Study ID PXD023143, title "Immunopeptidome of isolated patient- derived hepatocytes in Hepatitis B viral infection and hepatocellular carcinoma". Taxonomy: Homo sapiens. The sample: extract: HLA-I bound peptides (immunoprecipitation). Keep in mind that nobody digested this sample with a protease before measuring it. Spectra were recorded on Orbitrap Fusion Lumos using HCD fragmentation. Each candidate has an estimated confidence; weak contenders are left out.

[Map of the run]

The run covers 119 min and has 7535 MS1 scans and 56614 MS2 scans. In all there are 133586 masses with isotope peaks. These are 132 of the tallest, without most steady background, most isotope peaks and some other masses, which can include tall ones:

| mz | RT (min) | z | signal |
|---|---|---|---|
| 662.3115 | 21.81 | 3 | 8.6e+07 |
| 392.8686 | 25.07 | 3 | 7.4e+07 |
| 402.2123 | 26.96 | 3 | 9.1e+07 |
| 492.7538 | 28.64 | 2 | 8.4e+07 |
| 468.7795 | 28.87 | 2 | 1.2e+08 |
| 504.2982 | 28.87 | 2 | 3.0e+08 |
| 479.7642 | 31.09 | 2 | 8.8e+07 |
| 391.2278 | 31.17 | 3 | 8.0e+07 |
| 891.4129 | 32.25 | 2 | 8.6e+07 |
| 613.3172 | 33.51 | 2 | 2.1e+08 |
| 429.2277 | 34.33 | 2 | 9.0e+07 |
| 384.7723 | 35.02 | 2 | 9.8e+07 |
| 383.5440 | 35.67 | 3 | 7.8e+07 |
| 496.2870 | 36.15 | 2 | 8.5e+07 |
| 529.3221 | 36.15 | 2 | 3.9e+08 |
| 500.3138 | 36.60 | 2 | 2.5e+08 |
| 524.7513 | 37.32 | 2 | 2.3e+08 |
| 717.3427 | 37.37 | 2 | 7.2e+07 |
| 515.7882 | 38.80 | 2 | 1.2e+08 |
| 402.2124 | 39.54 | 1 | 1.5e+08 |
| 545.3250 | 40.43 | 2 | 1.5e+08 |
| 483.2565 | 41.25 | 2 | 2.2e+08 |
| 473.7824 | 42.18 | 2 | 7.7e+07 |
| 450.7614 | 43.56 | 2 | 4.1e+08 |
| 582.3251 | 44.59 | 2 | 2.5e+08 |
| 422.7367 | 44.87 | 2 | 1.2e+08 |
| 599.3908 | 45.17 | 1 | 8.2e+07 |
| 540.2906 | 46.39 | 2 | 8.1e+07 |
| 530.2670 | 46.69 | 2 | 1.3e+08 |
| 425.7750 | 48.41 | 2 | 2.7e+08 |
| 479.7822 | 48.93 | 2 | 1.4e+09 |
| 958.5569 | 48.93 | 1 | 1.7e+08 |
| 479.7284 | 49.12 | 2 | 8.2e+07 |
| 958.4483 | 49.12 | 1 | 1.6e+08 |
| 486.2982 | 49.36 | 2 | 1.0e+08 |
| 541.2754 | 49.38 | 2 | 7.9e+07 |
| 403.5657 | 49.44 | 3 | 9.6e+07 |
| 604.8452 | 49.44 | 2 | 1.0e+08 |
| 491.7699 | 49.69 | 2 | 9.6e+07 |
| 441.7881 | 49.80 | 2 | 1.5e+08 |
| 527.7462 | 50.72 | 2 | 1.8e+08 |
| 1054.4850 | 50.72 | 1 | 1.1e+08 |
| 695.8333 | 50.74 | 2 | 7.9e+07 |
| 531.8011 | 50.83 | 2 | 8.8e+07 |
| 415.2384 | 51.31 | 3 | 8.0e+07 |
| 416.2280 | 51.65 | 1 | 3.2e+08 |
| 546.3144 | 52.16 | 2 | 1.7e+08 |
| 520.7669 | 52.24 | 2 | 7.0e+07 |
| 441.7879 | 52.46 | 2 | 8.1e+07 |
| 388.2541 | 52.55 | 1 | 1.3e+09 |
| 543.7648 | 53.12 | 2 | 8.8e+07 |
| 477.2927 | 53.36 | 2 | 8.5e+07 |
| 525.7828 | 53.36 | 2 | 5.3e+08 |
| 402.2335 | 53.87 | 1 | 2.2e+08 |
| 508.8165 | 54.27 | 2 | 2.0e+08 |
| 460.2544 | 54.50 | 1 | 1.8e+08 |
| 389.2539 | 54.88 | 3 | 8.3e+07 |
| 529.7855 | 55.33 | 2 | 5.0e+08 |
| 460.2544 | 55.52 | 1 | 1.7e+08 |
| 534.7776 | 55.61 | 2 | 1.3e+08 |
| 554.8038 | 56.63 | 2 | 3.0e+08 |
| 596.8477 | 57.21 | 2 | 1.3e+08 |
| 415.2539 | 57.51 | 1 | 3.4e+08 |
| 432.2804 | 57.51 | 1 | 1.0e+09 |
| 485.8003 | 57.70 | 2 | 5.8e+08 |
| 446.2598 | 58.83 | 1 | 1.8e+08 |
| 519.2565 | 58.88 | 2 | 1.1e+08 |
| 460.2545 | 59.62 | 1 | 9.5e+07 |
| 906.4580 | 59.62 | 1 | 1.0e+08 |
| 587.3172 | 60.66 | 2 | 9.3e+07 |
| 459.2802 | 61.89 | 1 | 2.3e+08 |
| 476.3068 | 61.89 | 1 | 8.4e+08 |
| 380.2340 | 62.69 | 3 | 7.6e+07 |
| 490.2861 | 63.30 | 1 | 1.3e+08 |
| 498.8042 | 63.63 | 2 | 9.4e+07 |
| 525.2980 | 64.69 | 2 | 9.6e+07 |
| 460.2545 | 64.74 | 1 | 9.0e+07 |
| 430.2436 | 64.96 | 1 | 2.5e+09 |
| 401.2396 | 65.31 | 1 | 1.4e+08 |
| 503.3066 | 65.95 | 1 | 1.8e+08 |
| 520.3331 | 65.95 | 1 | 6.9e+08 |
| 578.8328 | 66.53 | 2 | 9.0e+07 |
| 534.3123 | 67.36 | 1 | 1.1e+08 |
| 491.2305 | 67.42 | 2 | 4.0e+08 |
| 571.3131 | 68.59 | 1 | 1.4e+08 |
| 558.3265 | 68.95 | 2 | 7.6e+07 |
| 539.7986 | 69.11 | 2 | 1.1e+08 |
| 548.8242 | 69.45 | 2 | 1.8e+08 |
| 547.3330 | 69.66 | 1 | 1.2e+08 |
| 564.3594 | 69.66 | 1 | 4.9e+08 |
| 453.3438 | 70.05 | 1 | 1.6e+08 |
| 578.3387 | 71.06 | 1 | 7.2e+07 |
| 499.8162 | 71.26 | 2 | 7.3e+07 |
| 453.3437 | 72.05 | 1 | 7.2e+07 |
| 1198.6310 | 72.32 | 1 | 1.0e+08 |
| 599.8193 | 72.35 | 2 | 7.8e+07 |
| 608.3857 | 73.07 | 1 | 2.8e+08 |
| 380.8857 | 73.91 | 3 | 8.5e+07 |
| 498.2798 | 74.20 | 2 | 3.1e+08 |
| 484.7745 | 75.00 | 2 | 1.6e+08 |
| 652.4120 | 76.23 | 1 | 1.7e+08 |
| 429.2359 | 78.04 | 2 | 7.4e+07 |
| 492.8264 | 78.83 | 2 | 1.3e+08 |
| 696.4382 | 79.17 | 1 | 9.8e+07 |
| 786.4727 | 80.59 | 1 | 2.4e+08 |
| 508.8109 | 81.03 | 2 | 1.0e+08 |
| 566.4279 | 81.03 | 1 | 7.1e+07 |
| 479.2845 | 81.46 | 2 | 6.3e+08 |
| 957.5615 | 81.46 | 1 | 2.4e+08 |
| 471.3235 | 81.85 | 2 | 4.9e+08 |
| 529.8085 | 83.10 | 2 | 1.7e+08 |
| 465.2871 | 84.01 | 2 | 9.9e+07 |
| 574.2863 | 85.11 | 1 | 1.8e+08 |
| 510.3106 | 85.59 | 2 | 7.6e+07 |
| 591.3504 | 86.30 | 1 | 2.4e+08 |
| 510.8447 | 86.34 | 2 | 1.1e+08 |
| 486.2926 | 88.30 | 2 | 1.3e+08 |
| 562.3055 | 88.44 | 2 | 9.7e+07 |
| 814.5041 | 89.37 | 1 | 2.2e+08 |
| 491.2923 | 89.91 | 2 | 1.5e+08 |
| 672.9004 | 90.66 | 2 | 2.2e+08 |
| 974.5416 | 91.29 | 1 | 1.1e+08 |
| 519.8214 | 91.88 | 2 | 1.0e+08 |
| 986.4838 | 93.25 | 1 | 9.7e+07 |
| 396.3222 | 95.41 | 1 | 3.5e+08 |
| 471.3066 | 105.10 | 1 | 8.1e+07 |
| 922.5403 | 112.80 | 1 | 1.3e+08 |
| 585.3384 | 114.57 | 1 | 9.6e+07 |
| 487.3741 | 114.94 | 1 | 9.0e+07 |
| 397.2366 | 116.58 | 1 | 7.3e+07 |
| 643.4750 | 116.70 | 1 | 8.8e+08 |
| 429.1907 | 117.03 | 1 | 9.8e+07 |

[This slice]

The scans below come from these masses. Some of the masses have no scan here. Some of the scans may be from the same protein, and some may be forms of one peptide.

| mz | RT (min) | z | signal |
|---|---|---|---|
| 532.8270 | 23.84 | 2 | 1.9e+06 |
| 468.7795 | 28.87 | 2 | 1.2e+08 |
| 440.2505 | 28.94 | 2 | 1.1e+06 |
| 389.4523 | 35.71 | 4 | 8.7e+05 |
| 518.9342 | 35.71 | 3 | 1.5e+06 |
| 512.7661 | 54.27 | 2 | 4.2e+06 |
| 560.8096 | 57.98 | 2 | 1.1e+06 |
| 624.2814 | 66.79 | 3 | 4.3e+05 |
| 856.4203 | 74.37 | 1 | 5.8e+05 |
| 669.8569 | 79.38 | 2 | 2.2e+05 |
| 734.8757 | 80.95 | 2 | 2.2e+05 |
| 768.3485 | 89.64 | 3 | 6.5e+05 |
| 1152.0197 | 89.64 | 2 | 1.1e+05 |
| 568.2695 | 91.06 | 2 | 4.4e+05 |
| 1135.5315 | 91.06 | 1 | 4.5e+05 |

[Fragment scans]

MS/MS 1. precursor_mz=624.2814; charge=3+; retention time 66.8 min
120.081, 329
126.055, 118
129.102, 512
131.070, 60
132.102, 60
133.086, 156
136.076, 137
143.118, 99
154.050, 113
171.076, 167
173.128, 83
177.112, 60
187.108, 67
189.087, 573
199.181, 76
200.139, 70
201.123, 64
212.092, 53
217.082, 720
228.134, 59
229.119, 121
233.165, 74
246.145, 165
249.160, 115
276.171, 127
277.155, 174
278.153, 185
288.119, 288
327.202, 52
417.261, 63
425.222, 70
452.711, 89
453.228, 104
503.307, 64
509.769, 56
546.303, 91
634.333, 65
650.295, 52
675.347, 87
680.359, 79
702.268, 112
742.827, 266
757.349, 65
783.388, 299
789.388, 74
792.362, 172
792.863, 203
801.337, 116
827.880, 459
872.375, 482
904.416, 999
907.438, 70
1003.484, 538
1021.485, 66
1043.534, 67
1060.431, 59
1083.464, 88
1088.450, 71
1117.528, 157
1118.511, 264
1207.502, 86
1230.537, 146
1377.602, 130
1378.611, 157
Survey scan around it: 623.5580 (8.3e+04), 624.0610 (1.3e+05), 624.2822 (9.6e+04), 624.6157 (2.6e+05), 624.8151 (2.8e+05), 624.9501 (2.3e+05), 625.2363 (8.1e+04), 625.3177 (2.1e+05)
Sequences that fit:
1. SEAVADREDDPNFFKM [90%]
Peak assignments:
120.081, 329 = F immonium
126.055, 118 = none
129.102, 512 = none
131.070, 60 = none
132.102, 60 = none
133.086, 156 = none
136.076, 137 = none
143.118, 99 = none
154.050, 113 = none
171.076, 167 = none
173.128, 83 = none
177.112, 60 = none
187.108, 67 = none
189.087, 573 = a2
199.181, 76 = none
200.139, 70 = none
201.123, 64 = none
212.092, 53 = none
217.082, 720 = b2
228.134, 59 = none
229.119, 121 = none
233.165, 74 = none
246.145, 165 = none
249.160, 115 = none
276.171, 127 = none
277.155, 174 = none
278.153, 185 = y2
288.119, 288 = b3
327.202, 52 = none
417.261, 63 = none
425.222, 70 = y3
452.711, 89 = none
453.228, 104 = none
503.307, 64 = none
509.769, 56 = none
546.303, 91 = none
634.333, 65 = internal-PNFFK
650.295, 52 = none
675.347, 87 = none
680.359, 79 = none
702.268, 112 = none
742.827, 266 = y12++
757.349, 65 = none
783.388, 299 = y6
789.388, 74 = none
792.362, 172 = y13++
792.863, 203 = y13++ M+1
801.337, 116 = none
827.880, 459 = y14++
872.375, 482 = none
904.416, 999 = none
907.438, 70 = none
1003.484, 538 = none
1021.485, 66 = none
1043.534, 67 = none
1060.431, 59 = none
1083.464, 88 = none
1088.450, 71 = b10
1117.528, 157 = none
1118.511, 264 = none
1207.502, 86 = none
1230.537, 146 = none
1377.602, 130 = none
1378.611, 157 = none

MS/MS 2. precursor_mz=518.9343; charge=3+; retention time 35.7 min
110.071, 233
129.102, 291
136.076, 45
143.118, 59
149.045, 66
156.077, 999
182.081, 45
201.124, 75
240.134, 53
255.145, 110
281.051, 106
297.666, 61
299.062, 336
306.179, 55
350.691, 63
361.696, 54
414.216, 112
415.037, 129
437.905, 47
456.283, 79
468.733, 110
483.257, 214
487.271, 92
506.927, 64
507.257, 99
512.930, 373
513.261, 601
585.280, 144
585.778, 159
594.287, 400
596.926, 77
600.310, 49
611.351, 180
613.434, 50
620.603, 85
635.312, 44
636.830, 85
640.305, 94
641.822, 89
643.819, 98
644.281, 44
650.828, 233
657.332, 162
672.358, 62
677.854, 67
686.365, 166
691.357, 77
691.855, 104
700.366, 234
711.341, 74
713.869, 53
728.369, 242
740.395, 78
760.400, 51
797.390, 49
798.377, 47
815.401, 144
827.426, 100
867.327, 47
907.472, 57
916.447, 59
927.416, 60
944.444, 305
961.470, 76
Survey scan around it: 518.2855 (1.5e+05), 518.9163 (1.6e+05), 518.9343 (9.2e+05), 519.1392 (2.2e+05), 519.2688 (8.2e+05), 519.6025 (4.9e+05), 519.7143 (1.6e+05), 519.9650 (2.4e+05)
Sequences that fit:
1. QDRISGASEKDIVH [99%]
Peak assignments:
110.071, 233 = H immonium
129.102, 291 = none
136.076, 45 = none
143.118, 59 = none
149.045, 66 = none
156.077, 999 = y1
182.081, 45 = none
201.124, 75 = internal-IS
240.134, 53 = none
255.145, 110 = y2
281.051, 106 = none
297.666, 61 = y5-NH3++
299.062, 336 = none
306.179, 55 = y5++
350.691, 63 = none
361.696, 54 = y6-H2O++
414.216, 112 = y7++
415.037, 129 = none
437.905, 47 = y12+++
456.283, 79 = internal-KDIV
468.733, 110 = none
483.257, 214 = y4
487.271, 92 = none
506.927, 64 = none
507.257, 99 = none
512.930, 373 = precursor-H2O+++
513.261, 601 = precursor-NH3+++
585.280, 144 = b11-H2O++
585.778, 159 = b11-NH3++
594.287, 400 = b11++
596.926, 77 = none
600.310, 49 = b5
611.351, 180 = y5
613.434, 50 = none
620.603, 85 = none
635.312, 44 = none
636.830, 85 = none
640.305, 94 = b6-NH3
641.822, 89 = b12-H2O++
643.819, 98 = none
644.281, 44 = none
650.828, 233 = b12++
657.332, 162 = b6
672.358, 62 = none
677.854, 67 = none
686.365, 166 = none
691.357, 77 = b13-H2O++
691.855, 104 = b13-NH3++
700.366, 234 = b13++
711.341, 74 = b7-NH3
713.869, 53 = y13++
728.369, 242 = b7
740.395, 78 = y6
760.400, 51 = none
797.390, 49 = b8-H2O
798.377, 47 = b8-NH3
815.401, 144 = b8
827.426, 100 = y7
867.327, 47 = none
907.472, 57 = none
916.447, 59 = a9
927.416, 60 = b9-NH3
944.444, 305 = b9
961.470, 76 = none

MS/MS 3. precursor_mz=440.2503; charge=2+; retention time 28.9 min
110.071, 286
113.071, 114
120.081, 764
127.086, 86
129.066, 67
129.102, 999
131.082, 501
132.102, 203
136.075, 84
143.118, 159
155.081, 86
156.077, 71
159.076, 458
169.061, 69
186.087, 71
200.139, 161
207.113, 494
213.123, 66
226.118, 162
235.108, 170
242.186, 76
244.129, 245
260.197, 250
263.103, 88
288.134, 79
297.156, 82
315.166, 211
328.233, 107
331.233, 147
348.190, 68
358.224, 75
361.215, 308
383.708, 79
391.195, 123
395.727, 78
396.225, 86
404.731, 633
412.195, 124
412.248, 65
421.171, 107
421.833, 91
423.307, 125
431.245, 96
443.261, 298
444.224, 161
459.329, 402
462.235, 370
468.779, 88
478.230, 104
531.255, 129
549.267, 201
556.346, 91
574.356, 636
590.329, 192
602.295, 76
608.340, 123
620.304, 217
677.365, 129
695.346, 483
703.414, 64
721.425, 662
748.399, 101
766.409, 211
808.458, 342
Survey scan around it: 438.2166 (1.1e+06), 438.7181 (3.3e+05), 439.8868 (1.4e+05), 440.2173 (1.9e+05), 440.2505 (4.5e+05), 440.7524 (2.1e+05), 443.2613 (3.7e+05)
Sequences that fit:
1. ASFDKAKL [99%]
Peak assignments:
110.071, 286 = none
113.071, 114 = none
120.081, 764 = F immonium
127.086, 86 = none
129.066, 67 = none
129.102, 999 = none
131.082, 501 = a2
132.102, 203 = y1
136.075, 84 = none
143.118, 159 = none
155.081, 86 = none
156.077, 71 = none
159.076, 458 = b2
169.061, 69 = none
186.087, 71 = none
200.139, 161 = internal-KA
207.113, 494 = internal-SF-CO
213.123, 66 = none
226.118, 162 = none
235.108, 170 = internal-SF
242.186, 76 = y2-H2O
244.129, 245 = internal-DK
260.197, 250 = y2
263.103, 88 = internal-FD
288.134, 79 = b3-H2O
297.156, 82 = none
315.166, 211 = internal-DKA
328.233, 107 = internal-KAK
331.233, 147 = y3
348.190, 68 = none
358.224, 75 = none
361.215, 308 = y6++
383.708, 79 = none
391.195, 123 = internal-FDK
395.727, 78 = y7-H2O++
396.225, 86 = none
404.731, 633 = y7++
412.195, 124 = none
412.248, 65 = none
421.171, 107 = b4
421.833, 91 = none
423.307, 125 = none
431.245, 96 = precursor-H2O++
443.261, 298 = internal-DKAK
444.224, 161 = none
459.329, 402 = y4
462.235, 370 = internal-FDKA
468.779, 88 = none
478.230, 104 = internal-SFDK
531.255, 129 = b5-H2O
549.267, 201 = b5
556.346, 91 = y5-H2O
574.356, 636 = y5
590.329, 192 = none
602.295, 76 = b6-H2O
608.340, 123 = none
620.304, 217 = b6
677.365, 129 = none
695.346, 483 = none
703.414, 64 = y6-H2O
721.425, 662 = y6
748.399, 101 = b7
766.409, 211 = none
808.458, 342 = y7

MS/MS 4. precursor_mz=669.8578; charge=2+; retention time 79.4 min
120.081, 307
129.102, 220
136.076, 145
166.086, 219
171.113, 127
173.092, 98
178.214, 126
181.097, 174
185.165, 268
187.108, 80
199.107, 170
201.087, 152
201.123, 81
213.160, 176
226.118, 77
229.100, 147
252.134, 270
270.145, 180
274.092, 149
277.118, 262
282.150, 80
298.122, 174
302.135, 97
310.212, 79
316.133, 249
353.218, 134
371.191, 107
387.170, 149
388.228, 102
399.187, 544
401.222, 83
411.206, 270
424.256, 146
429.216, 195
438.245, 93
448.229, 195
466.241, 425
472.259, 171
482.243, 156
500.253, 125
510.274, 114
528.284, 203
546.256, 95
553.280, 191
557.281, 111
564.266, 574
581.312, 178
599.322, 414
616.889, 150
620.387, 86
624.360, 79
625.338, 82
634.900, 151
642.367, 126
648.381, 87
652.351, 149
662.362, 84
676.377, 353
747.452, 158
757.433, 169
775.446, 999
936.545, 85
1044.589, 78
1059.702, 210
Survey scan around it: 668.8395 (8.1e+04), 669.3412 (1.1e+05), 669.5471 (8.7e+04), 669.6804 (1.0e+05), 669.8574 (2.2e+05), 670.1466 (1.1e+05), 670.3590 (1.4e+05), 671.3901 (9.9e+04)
Sequences that fit:
1. HGGTIPIVPTAEF [99%]
Peak assignments:
120.081, 307 = F immonium
129.102, 220 = none
136.076, 145 = none
166.086, 219 = y1
171.113, 127 = none
173.092, 98 = none
178.214, 126 = none
181.097, 174 = none
185.165, 268 = none
187.108, 80 = none
199.107, 170 = none
201.087, 152 = none
201.123, 81 = none
213.160, 176 = none
226.118, 77 = none
229.100, 147 = none
252.134, 270 = internal-PTA-H2O
270.145, 180 = internal-PTA
274.092, 149 = none
277.118, 262 = y2-H2O
282.150, 80 = b6++
298.122, 174 = none
302.135, 97 = internal-TAE
310.212, 79 = internal-PIV
316.133, 249 = none
353.218, 134 = none
371.191, 107 = none
387.170, 149 = none
388.228, 102 = b8++
399.187, 544 = internal-PTAE
401.222, 83 = none
411.206, 270 = none
424.256, 146 = none
429.216, 195 = none
438.245, 93 = a5
448.229, 195 = b5-H2O
466.241, 425 = b5
472.259, 171 = none
482.243, 156 = none
500.253, 125 = none
510.274, 114 = none
528.284, 203 = none
546.256, 95 = y5-H2O
553.280, 191 = none
557.281, 111 = none
564.266, 574 = y5
581.312, 178 = none
599.322, 414 = none
616.889, 150 = none
620.387, 86 = none
624.360, 79 = none
625.338, 82 = none
634.900, 151 = none
642.367, 126 = none
648.381, 87 = a7
652.351, 149 = none
662.362, 84 = none
676.377, 353 = b7
747.452, 158 = a8
757.433, 169 = b8-H2O
775.446, 999 = b8
936.545, 85 = none
1044.589, 78 = b11
1059.702, 210 = none

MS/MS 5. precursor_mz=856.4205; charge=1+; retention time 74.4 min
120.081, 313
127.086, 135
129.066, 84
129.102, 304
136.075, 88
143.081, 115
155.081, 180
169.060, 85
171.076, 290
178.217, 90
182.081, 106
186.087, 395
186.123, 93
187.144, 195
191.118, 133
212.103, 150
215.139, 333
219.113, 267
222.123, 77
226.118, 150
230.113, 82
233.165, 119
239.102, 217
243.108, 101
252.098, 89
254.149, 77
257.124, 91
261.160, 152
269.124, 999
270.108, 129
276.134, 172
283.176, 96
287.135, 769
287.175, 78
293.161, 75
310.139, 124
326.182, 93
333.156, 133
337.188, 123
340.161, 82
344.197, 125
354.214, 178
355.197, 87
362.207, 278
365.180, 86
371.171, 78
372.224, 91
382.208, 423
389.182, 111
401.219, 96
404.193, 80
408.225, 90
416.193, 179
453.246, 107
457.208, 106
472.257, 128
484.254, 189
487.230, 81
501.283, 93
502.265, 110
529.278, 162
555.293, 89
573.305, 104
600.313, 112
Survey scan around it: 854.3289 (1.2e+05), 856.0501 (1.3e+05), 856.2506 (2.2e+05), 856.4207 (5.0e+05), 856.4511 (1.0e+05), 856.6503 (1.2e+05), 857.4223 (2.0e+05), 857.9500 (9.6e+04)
Sequences that fit:
1. GQTLFAGY [99%]
Peak assignments:
120.081, 313 = F immonium
127.086, 135 = none
129.066, 84 = none
129.102, 304 = none
136.075, 88 = Y immonium
143.081, 115 = none
155.081, 180 = none
169.060, 85 = none
171.076, 290 = none
178.217, 90 = none
182.081, 106 = y1
186.087, 395 = b2
186.123, 93 = none
187.144, 195 = none
191.118, 133 = none
212.103, 150 = none
215.139, 333 = none
219.113, 267 = none
222.123, 77 = none
226.118, 150 = none
230.113, 82 = none
233.165, 119 = none
239.102, 217 = y2
243.108, 101 = none
252.098, 89 = none
254.149, 77 = none
257.124, 91 = none
261.160, 152 = none
269.124, 999 = none
270.108, 129 = none
276.134, 172 = internal-FAG
283.176, 96 = none
287.135, 769 = b3
287.175, 78 = none
293.161, 75 = none
310.139, 124 = y3
326.182, 93 = none
333.156, 133 = none
337.188, 123 = none
340.161, 82 = none
344.197, 125 = internal-TLF-H2O
354.214, 178 = none
355.197, 87 = none
362.207, 278 = internal-TLF
365.180, 86 = none
371.171, 78 = none
372.224, 91 = none
382.208, 423 = b4-H2O
389.182, 111 = none
401.219, 96 = none
404.193, 80 = none
408.225, 90 = none
416.193, 179 = none
453.246, 107 = none
457.208, 106 = y4
472.257, 128 = none
484.254, 189 = none
487.230, 81 = none
501.283, 93 = none
502.265, 110 = none
529.278, 162 = b5-H2O
555.293, 89 = none
573.305, 104 = none
600.313, 112 = b6-H2O

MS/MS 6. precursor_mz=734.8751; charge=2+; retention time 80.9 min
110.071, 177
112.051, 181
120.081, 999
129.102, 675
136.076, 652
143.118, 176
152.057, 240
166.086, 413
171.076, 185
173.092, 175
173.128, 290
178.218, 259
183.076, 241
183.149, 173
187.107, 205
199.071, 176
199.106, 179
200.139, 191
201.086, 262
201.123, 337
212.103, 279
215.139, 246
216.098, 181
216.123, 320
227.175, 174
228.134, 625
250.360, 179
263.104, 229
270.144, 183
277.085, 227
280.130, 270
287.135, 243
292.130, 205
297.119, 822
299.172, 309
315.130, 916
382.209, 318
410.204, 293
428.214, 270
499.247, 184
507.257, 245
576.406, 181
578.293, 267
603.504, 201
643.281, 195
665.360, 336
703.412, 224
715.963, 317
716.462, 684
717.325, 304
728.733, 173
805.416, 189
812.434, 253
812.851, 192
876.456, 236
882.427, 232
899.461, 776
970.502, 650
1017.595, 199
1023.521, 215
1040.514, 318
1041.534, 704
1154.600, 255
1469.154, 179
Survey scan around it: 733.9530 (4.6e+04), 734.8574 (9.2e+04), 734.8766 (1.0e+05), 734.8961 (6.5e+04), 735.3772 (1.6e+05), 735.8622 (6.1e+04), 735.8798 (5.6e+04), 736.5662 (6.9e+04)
Sequences that fit:
1. EANLAASFGKSINF [99%]
Peak assignments:
110.071, 177 = none
112.051, 181 = none
120.081, 999 = F immonium
129.102, 675 = none
136.076, 652 = none
143.118, 176 = none
152.057, 240 = none
166.086, 413 = y1
171.076, 185 = none
173.092, 175 = a2
173.128, 290 = internal-SI-CO
178.218, 259 = none
183.076, 241 = b2-H2O
183.149, 173 = none
187.107, 205 = none
199.071, 176 = none
199.106, 179 = none
200.139, 191 = internal-NL-CO
201.086, 262 = b2
201.123, 337 = internal-SI
212.103, 279 = none
215.139, 246 = none
216.098, 181 = none
216.123, 320 = none
227.175, 174 = none
228.134, 625 = internal-NL
250.360, 179 = none
263.104, 229 = y2-NH3
270.144, 183 = none
277.085, 227 = none
280.130, 270 = y2
287.135, 243 = a3
292.130, 205 = internal-SFG
297.119, 822 = b3-H2O
299.172, 309 = internal-ANL
315.130, 916 = b3
382.209, 318 = none
410.204, 293 = b4-H2O
428.214, 270 = b4
499.247, 184 = b5
507.257, 245 = none
576.406, 181 = none
578.293, 267 = none
603.504, 201 = none
643.281, 195 = none
665.360, 336 = y6
703.412, 224 = none
715.963, 317 = none
716.462, 684 = none
717.325, 304 = none
728.733, 173 = none
805.416, 189 = none
812.434, 253 = y7
812.851, 192 = none
876.456, 236 = none
882.427, 232 = y8-NH3
899.461, 776 = y8
970.502, 650 = y9
1017.595, 199 = none
1023.521, 215 = y10-H2O
1040.514, 318 = none
1041.534, 704 = y10
1154.600, 255 = none
1469.154, 179 = none

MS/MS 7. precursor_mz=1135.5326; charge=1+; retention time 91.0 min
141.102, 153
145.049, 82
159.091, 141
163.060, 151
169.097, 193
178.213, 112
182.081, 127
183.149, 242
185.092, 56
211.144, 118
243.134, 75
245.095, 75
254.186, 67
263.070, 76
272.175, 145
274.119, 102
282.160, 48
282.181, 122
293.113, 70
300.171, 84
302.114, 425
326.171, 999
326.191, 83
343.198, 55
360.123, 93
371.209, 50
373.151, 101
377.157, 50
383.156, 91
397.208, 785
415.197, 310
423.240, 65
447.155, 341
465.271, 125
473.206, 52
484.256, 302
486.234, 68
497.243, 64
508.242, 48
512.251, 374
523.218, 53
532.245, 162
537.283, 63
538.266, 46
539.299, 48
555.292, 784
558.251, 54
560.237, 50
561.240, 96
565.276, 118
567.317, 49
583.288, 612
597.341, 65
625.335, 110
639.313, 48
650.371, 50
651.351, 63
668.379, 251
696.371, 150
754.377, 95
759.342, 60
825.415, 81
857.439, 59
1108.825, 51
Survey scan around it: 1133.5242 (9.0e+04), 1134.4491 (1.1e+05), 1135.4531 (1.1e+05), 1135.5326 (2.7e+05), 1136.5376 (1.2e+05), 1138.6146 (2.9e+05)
Sequences that fit:
1. APIDWIEEY [99%]
Peak assignments:
141.102, 153 = a2
145.049, 82 = none
159.091, 141 = W immonium
163.060, 151 = none
169.097, 193 = b2
178.213, 112 = none
182.081, 127 = y1
183.149, 242 = none
185.092, 56 = none
211.144, 118 = none
243.134, 75 = none
245.095, 75 = none
254.186, 67 = a3
263.070, 76 = none
272.175, 145 = none
274.119, 102 = none
282.160, 48 = none
282.181, 122 = b3
293.113, 70 = y2-H2O
300.171, 84 = none
302.114, 425 = none
326.171, 999 = internal-PID
326.191, 83 = none
343.198, 55 = none
360.123, 93 = none
371.209, 50 = none
373.151, 101 = none
377.157, 50 = none
383.156, 91 = none
397.208, 785 = b4
415.197, 310 = internal-IDW
423.240, 65 = none
447.155, 341 = none
465.271, 125 = none
473.206, 52 = none
484.256, 302 = none
486.234, 68 = none
497.243, 64 = none
508.242, 48 = none
512.251, 374 = internal-PIDW
523.218, 53 = none
532.245, 162 = none
537.283, 63 = none
538.266, 46 = none
539.299, 48 = none
555.292, 784 = a5
558.251, 54 = none
560.237, 50 = none
561.240, 96 = none
565.276, 118 = b5-H2O
567.317, 49 = none
583.288, 612 = b5
597.341, 65 = none
625.335, 110 = internal-PIDWI
639.313, 48 = none
650.371, 50 = none
651.351, 63 = none
668.379, 251 = a6
696.371, 150 = b6
754.377, 95 = internal-PIDWIE
759.342, 60 = none
825.415, 81 = b7
857.439, 59 = none
1108.825, 51 = none

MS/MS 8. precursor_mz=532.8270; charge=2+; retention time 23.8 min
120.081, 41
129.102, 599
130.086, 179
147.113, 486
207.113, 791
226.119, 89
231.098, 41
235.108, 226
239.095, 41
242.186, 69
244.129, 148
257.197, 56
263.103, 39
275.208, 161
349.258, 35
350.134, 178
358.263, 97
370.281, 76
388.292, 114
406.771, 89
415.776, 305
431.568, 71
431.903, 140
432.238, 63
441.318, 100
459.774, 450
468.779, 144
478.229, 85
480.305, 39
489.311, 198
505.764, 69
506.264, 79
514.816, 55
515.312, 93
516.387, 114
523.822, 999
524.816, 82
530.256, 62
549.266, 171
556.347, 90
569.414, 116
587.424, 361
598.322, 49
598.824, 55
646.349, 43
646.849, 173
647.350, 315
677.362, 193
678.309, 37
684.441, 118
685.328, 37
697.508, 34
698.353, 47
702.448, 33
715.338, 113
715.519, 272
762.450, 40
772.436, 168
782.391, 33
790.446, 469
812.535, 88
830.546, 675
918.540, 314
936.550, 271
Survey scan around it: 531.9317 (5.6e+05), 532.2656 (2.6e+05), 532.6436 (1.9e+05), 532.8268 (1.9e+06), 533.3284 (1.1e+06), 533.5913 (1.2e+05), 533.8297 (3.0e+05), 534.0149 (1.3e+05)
Sequences that fit:
1. SFDKAKLKK [99%]
Peak assignments:
120.081, 41 = F immonium
129.102, 599 = y1-H2O
130.086, 179 = y1-NH3
147.113, 486 = y1
207.113, 791 = a2
226.119, 89 = none
231.098, 41 = none
235.108, 226 = b2
239.095, 41 = none
242.186, 69 = internal-KL
244.129, 148 = internal-DK
257.197, 56 = y2-H2O
263.103, 39 = internal-FD
275.208, 161 = y2
349.258, 35 = none
350.134, 178 = b3
358.263, 97 = y6++
370.281, 76 = y3-H2O
388.292, 114 = y3
406.771, 89 = y7-H2O++
415.776, 305 = y7++
431.568, 71 = none
431.903, 140 = none
432.238, 63 = none
441.318, 100 = internal-KAKL
459.774, 450 = b8++
468.779, 144 = none
478.229, 85 = b4
480.305, 39 = y8-H2O++
489.311, 198 = y8++
505.764, 69 = none
506.264, 79 = none
514.816, 55 = none
515.312, 93 = none
516.387, 114 = y4
523.822, 999 = precursor-H2O++
524.816, 82 = none
530.256, 62 = none
549.266, 171 = b5
556.347, 90 = none
569.414, 116 = none
587.424, 361 = y5
598.322, 49 = none
598.824, 55 = none
646.349, 43 = none
646.849, 173 = none
647.350, 315 = none
677.362, 193 = b6
678.309, 37 = none
684.441, 118 = none
685.328, 37 = none
697.508, 34 = none
698.353, 47 = none
702.448, 33 = none
715.338, 113 = none
715.519, 272 = y6
762.450, 40 = a7
772.436, 168 = b7-H2O
782.391, 33 = none
790.446, 469 = b7
812.535, 88 = y7-H2O
830.546, 675 = y7
918.540, 314 = b8
936.550, 271 = none

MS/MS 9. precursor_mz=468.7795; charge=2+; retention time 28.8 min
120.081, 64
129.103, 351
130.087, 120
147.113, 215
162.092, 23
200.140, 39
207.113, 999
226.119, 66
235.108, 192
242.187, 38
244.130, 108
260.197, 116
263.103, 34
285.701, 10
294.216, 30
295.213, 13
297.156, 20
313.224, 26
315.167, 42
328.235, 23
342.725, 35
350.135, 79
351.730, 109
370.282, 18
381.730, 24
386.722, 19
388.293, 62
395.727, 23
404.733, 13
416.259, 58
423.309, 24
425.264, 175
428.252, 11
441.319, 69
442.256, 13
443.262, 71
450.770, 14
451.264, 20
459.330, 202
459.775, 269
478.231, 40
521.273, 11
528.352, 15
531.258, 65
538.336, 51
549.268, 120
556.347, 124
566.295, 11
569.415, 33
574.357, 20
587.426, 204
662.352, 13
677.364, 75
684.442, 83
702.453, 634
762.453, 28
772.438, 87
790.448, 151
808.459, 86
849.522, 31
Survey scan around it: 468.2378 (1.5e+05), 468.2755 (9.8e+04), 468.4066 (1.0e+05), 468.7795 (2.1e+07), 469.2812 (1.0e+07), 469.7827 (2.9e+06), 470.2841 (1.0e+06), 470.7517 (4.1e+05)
Against scan 8, this peptide measures about 128.10 Da lighter. Recurring here: that scan's b2, b3, b4, b5, b6, b7 and y1. Shifted by that mass, divided by the ion's charge: scan 8's b8++ to 395.727 (b7++ here), y3 to 260.197 (y2 here), y4 to 388.293 (y3 here), y5 to 459.330 (y4 here), y6 to 587.426 (y5 here).
Sequences that fit:
1. SFDKAKLK [99%]
Peak assignments:
120.081, 64 = F immonium
129.103, 351 = y1-H2O
130.087, 120 = y1-NH3
147.113, 215 = y1
162.092, 23 = none
200.140, 39 = internal-KA
207.113, 999 = a2
226.119, 66 = none
235.108, 192 = b2
242.187, 38 = y2-H2O
244.130, 108 = internal-DK
260.197, 116 = y2
263.103, 34 = internal-FD
285.701, 10 = y5-NH3++
294.216, 30 = y5++
295.213, 13 = none
297.156, 20 = none
313.224, 26 = internal-AKL
315.167, 42 = internal-DKA
328.235, 23 = internal-KAK
342.725, 35 = y6-H2O++
350.135, 79 = b3
351.730, 109 = y6++
370.282, 18 = y3-H2O
381.730, 24 = none
386.722, 19 = b7-H2O++
388.293, 62 = y3
395.727, 23 = b7++
404.733, 13 = none
416.259, 58 = y7-H2O++
423.309, 24 = none
425.264, 175 = y7++
428.252, 11 = none
441.319, 69 = y4-H2O
442.256, 13 = none
443.262, 71 = internal-DKAK
450.770, 14 = none
451.264, 20 = none
459.330, 202 = y4
459.775, 269 = precursor-H2O++
478.231, 40 = b4
521.273, 11 = a5
528.352, 15 = none
531.258, 65 = b5-H2O
538.336, 51 = none
549.268, 120 = b5
556.347, 124 = none
566.295, 11 = none
569.415, 33 = none
574.357, 20 = none
587.426, 204 = y5
662.352, 13 = none
677.364, 75 = b6
684.442, 83 = y6-H2O
702.453, 634 = y6
762.453, 28 = a7
772.438, 87 = b7-H2O
790.448, 151 = b7
808.459, 86 = none
849.522, 31 = y7

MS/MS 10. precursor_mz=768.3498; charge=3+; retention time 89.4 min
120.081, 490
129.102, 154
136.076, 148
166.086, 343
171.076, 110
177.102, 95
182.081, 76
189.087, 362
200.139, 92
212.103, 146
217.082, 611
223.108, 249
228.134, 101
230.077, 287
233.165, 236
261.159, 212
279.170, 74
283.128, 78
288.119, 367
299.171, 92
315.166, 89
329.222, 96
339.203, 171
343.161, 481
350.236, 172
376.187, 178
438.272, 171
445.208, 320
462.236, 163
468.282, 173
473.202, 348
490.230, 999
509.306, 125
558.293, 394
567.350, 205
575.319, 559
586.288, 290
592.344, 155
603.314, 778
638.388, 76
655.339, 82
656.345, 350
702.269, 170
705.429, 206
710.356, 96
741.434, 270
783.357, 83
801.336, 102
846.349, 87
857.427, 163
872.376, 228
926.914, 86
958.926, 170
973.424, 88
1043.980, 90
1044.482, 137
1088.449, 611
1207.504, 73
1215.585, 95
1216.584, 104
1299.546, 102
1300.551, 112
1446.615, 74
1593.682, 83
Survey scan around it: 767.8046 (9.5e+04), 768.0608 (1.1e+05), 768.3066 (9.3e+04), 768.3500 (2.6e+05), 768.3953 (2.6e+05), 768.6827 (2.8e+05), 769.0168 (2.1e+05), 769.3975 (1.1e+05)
Compared with scan 1, this peptide measures about 432.21 Da heavier. Shared peaks include scan 1's b2, b3 and b10. Moved by the same mass, divided by the ion's charge: that scan's y2 to 710.356 (y6 here), y3 to 857.427 (y7 here), y6 to 1215.585 (y10 here), y12++ to 958.926 (y16++ here), y14++ to 1043.980 (y18++ here).
Sequences that fit:
1. SEAVADREDDPNFFKMVEGF [99%]
Peak assignments:
120.081, 490 = F immonium
129.102, 154 = none
136.076, 148 = none
166.086, 343 = y1
171.076, 110 = none
177.102, 95 = none
182.081, 76 = none
189.087, 362 = a2
200.139, 92 = none
212.103, 146 = none
217.082, 611 = b2
223.108, 249 = y2
228.134, 101 = none
230.077, 287 = none
233.165, 236 = none
261.159, 212 = none
279.170, 74 = none
283.128, 78 = none
288.119, 367 = b3
299.171, 92 = none
315.166, 89 = none
329.222, 96 = none
339.203, 171 = none
343.161, 481 = none
350.236, 172 = none
376.187, 178 = none
438.272, 171 = none
445.208, 320 = none
462.236, 163 = none
468.282, 173 = none
473.202, 348 = none
490.230, 999 = none
509.306, 125 = none
558.293, 394 = none
567.350, 205 = none
575.319, 559 = none
586.288, 290 = none
592.344, 155 = none
603.314, 778 = none
638.388, 76 = none
655.339, 82 = none
656.345, 350 = none
702.269, 170 = none
705.429, 206 = none
710.356, 96 = y6
741.434, 270 = none
783.357, 83 = none
801.336, 102 = none
846.349, 87 = none
857.427, 163 = y7
872.376, 228 = none
926.914, 86 = b16++
958.926, 170 = y16++
973.424, 88 = b9
1043.980, 90 = y18++
1044.482, 137 = y18++ M+1
1088.449, 611 = b10
1207.504, 73 = none
1215.585, 95 = y10
1216.584, 104 = y10 M+1
1299.546, 102 = b12
1300.551, 112 = b12 M+1
1446.615, 74 = b13
1593.682, 83 = b14

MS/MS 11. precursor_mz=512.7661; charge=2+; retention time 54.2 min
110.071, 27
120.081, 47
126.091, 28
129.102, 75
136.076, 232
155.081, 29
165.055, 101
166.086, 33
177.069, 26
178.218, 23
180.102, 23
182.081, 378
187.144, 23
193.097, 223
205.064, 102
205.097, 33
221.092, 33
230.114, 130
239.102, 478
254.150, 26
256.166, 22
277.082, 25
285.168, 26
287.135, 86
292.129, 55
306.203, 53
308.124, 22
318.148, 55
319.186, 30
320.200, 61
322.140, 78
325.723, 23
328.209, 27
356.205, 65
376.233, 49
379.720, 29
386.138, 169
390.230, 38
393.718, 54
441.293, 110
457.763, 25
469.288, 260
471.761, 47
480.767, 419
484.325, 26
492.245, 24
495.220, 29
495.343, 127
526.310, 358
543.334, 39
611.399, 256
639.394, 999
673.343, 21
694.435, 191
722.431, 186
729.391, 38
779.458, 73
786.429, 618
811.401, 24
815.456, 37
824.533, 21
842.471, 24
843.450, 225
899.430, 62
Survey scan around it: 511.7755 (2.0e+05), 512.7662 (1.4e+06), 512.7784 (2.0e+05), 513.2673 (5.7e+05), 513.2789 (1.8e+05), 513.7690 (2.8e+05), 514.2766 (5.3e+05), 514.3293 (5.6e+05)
Sequences that fit:
1. RQAIGLM(+15.99)GY [99%]
Peak assignments:
110.071, 27 = none
120.081, 47 = none
126.091, 28 = none
129.102, 75 = none
136.076, 232 = Y immonium
155.081, 29 = none
165.055, 101 = none
166.086, 33 = none
177.069, 26 = internal-M(+15.99)G-CO
178.218, 23 = none
180.102, 23 = none
182.081, 378 = y1
187.144, 23 = none
193.097, 223 = none
205.064, 102 = internal-M(+15.99)G
205.097, 33 = none
221.092, 33 = y2-H2O
230.114, 130 = none
239.102, 478 = y2
254.150, 26 = none
256.166, 22 = none
277.082, 25 = none
285.168, 26 = b2
287.135, 86 = none
292.129, 55 = none
306.203, 53 = none
308.124, 22 = none
318.148, 55 = internal-GLM(+15.99)
319.186, 30 = none
320.200, 61 = b6++
322.140, 78 = y3-CH4SO
325.723, 23 = none
328.209, 27 = a3
356.205, 65 = b3
376.233, 49 = none
379.720, 29 = none
386.138, 169 = y3
390.230, 38 = none
393.718, 54 = b7++
441.293, 110 = a4
457.763, 25 = none
469.288, 260 = b4
471.761, 47 = none
480.767, 419 = precursor-CH4SO++
484.325, 26 = none
492.245, 24 = y5-CH4SO
495.220, 29 = none
495.343, 127 = none
526.310, 358 = b5
543.334, 39 = none
611.399, 256 = a6
639.394, 999 = b6
673.343, 21 = none
694.435, 191 = none
722.431, 186 = b7-CH4SO
729.391, 38 = none
779.458, 73 = none
786.429, 618 = b7
811.401, 24 = none
815.456, 37 = a8
824.533, 21 = none
842.471, 24 = none
843.450, 225 = b8
899.430, 62 = none

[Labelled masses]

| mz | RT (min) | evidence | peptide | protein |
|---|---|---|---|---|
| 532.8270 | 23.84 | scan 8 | SFDKAKLKK | TMSB10 |
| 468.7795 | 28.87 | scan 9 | SFDKAKLK | TMSB10 |
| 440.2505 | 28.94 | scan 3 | ASFDKAKL | TMSB10 |
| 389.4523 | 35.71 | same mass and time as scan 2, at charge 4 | QDRISGASEKDIVH | GLUD1 |
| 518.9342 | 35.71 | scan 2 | QDRISGASEKDIVH | GLUD1 |
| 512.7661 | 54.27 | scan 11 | RQAIGLM(+15.99)GY | GCA |
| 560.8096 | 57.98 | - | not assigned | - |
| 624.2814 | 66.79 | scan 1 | SEAVADREDDPNFFKM | GLUD1 |
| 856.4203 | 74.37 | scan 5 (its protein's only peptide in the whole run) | GQTLFAGY | RACK1 (rests on one peptide) |
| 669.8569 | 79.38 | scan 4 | HGGTIPIVPTAEF | GLUD1 (or a close relative) |
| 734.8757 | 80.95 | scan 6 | EANLAASFGKSINF | DLD |
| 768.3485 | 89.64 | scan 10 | SEAVADREDDPNFFKMVEGF | GLUD1 |
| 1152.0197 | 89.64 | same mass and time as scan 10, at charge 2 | SEAVADREDDPNFFKMVEGF | GLUD1 |
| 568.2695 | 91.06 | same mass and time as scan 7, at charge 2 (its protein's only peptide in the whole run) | APIDWIEEY | ALG2 (rests on one peptide) |
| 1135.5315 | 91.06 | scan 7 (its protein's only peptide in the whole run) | APIDWIEEY | ALG2 (rests on one peptide) |

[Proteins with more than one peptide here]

- Scans 1, 2, 4 and 10: 4 peptides of Glutamate dehydrogenase 1, mitochondrial (GLUD1, P00367). These scans cover residues 54-73 and 481-507 of its 558 residues. 1 of the peptides could also come from a close relative.
- Scans 3, 8 and 9: 3 peptides of Thymosin beta-10 (TMSB10, P63313). These scans cover residues 11-20 of its 44 residues.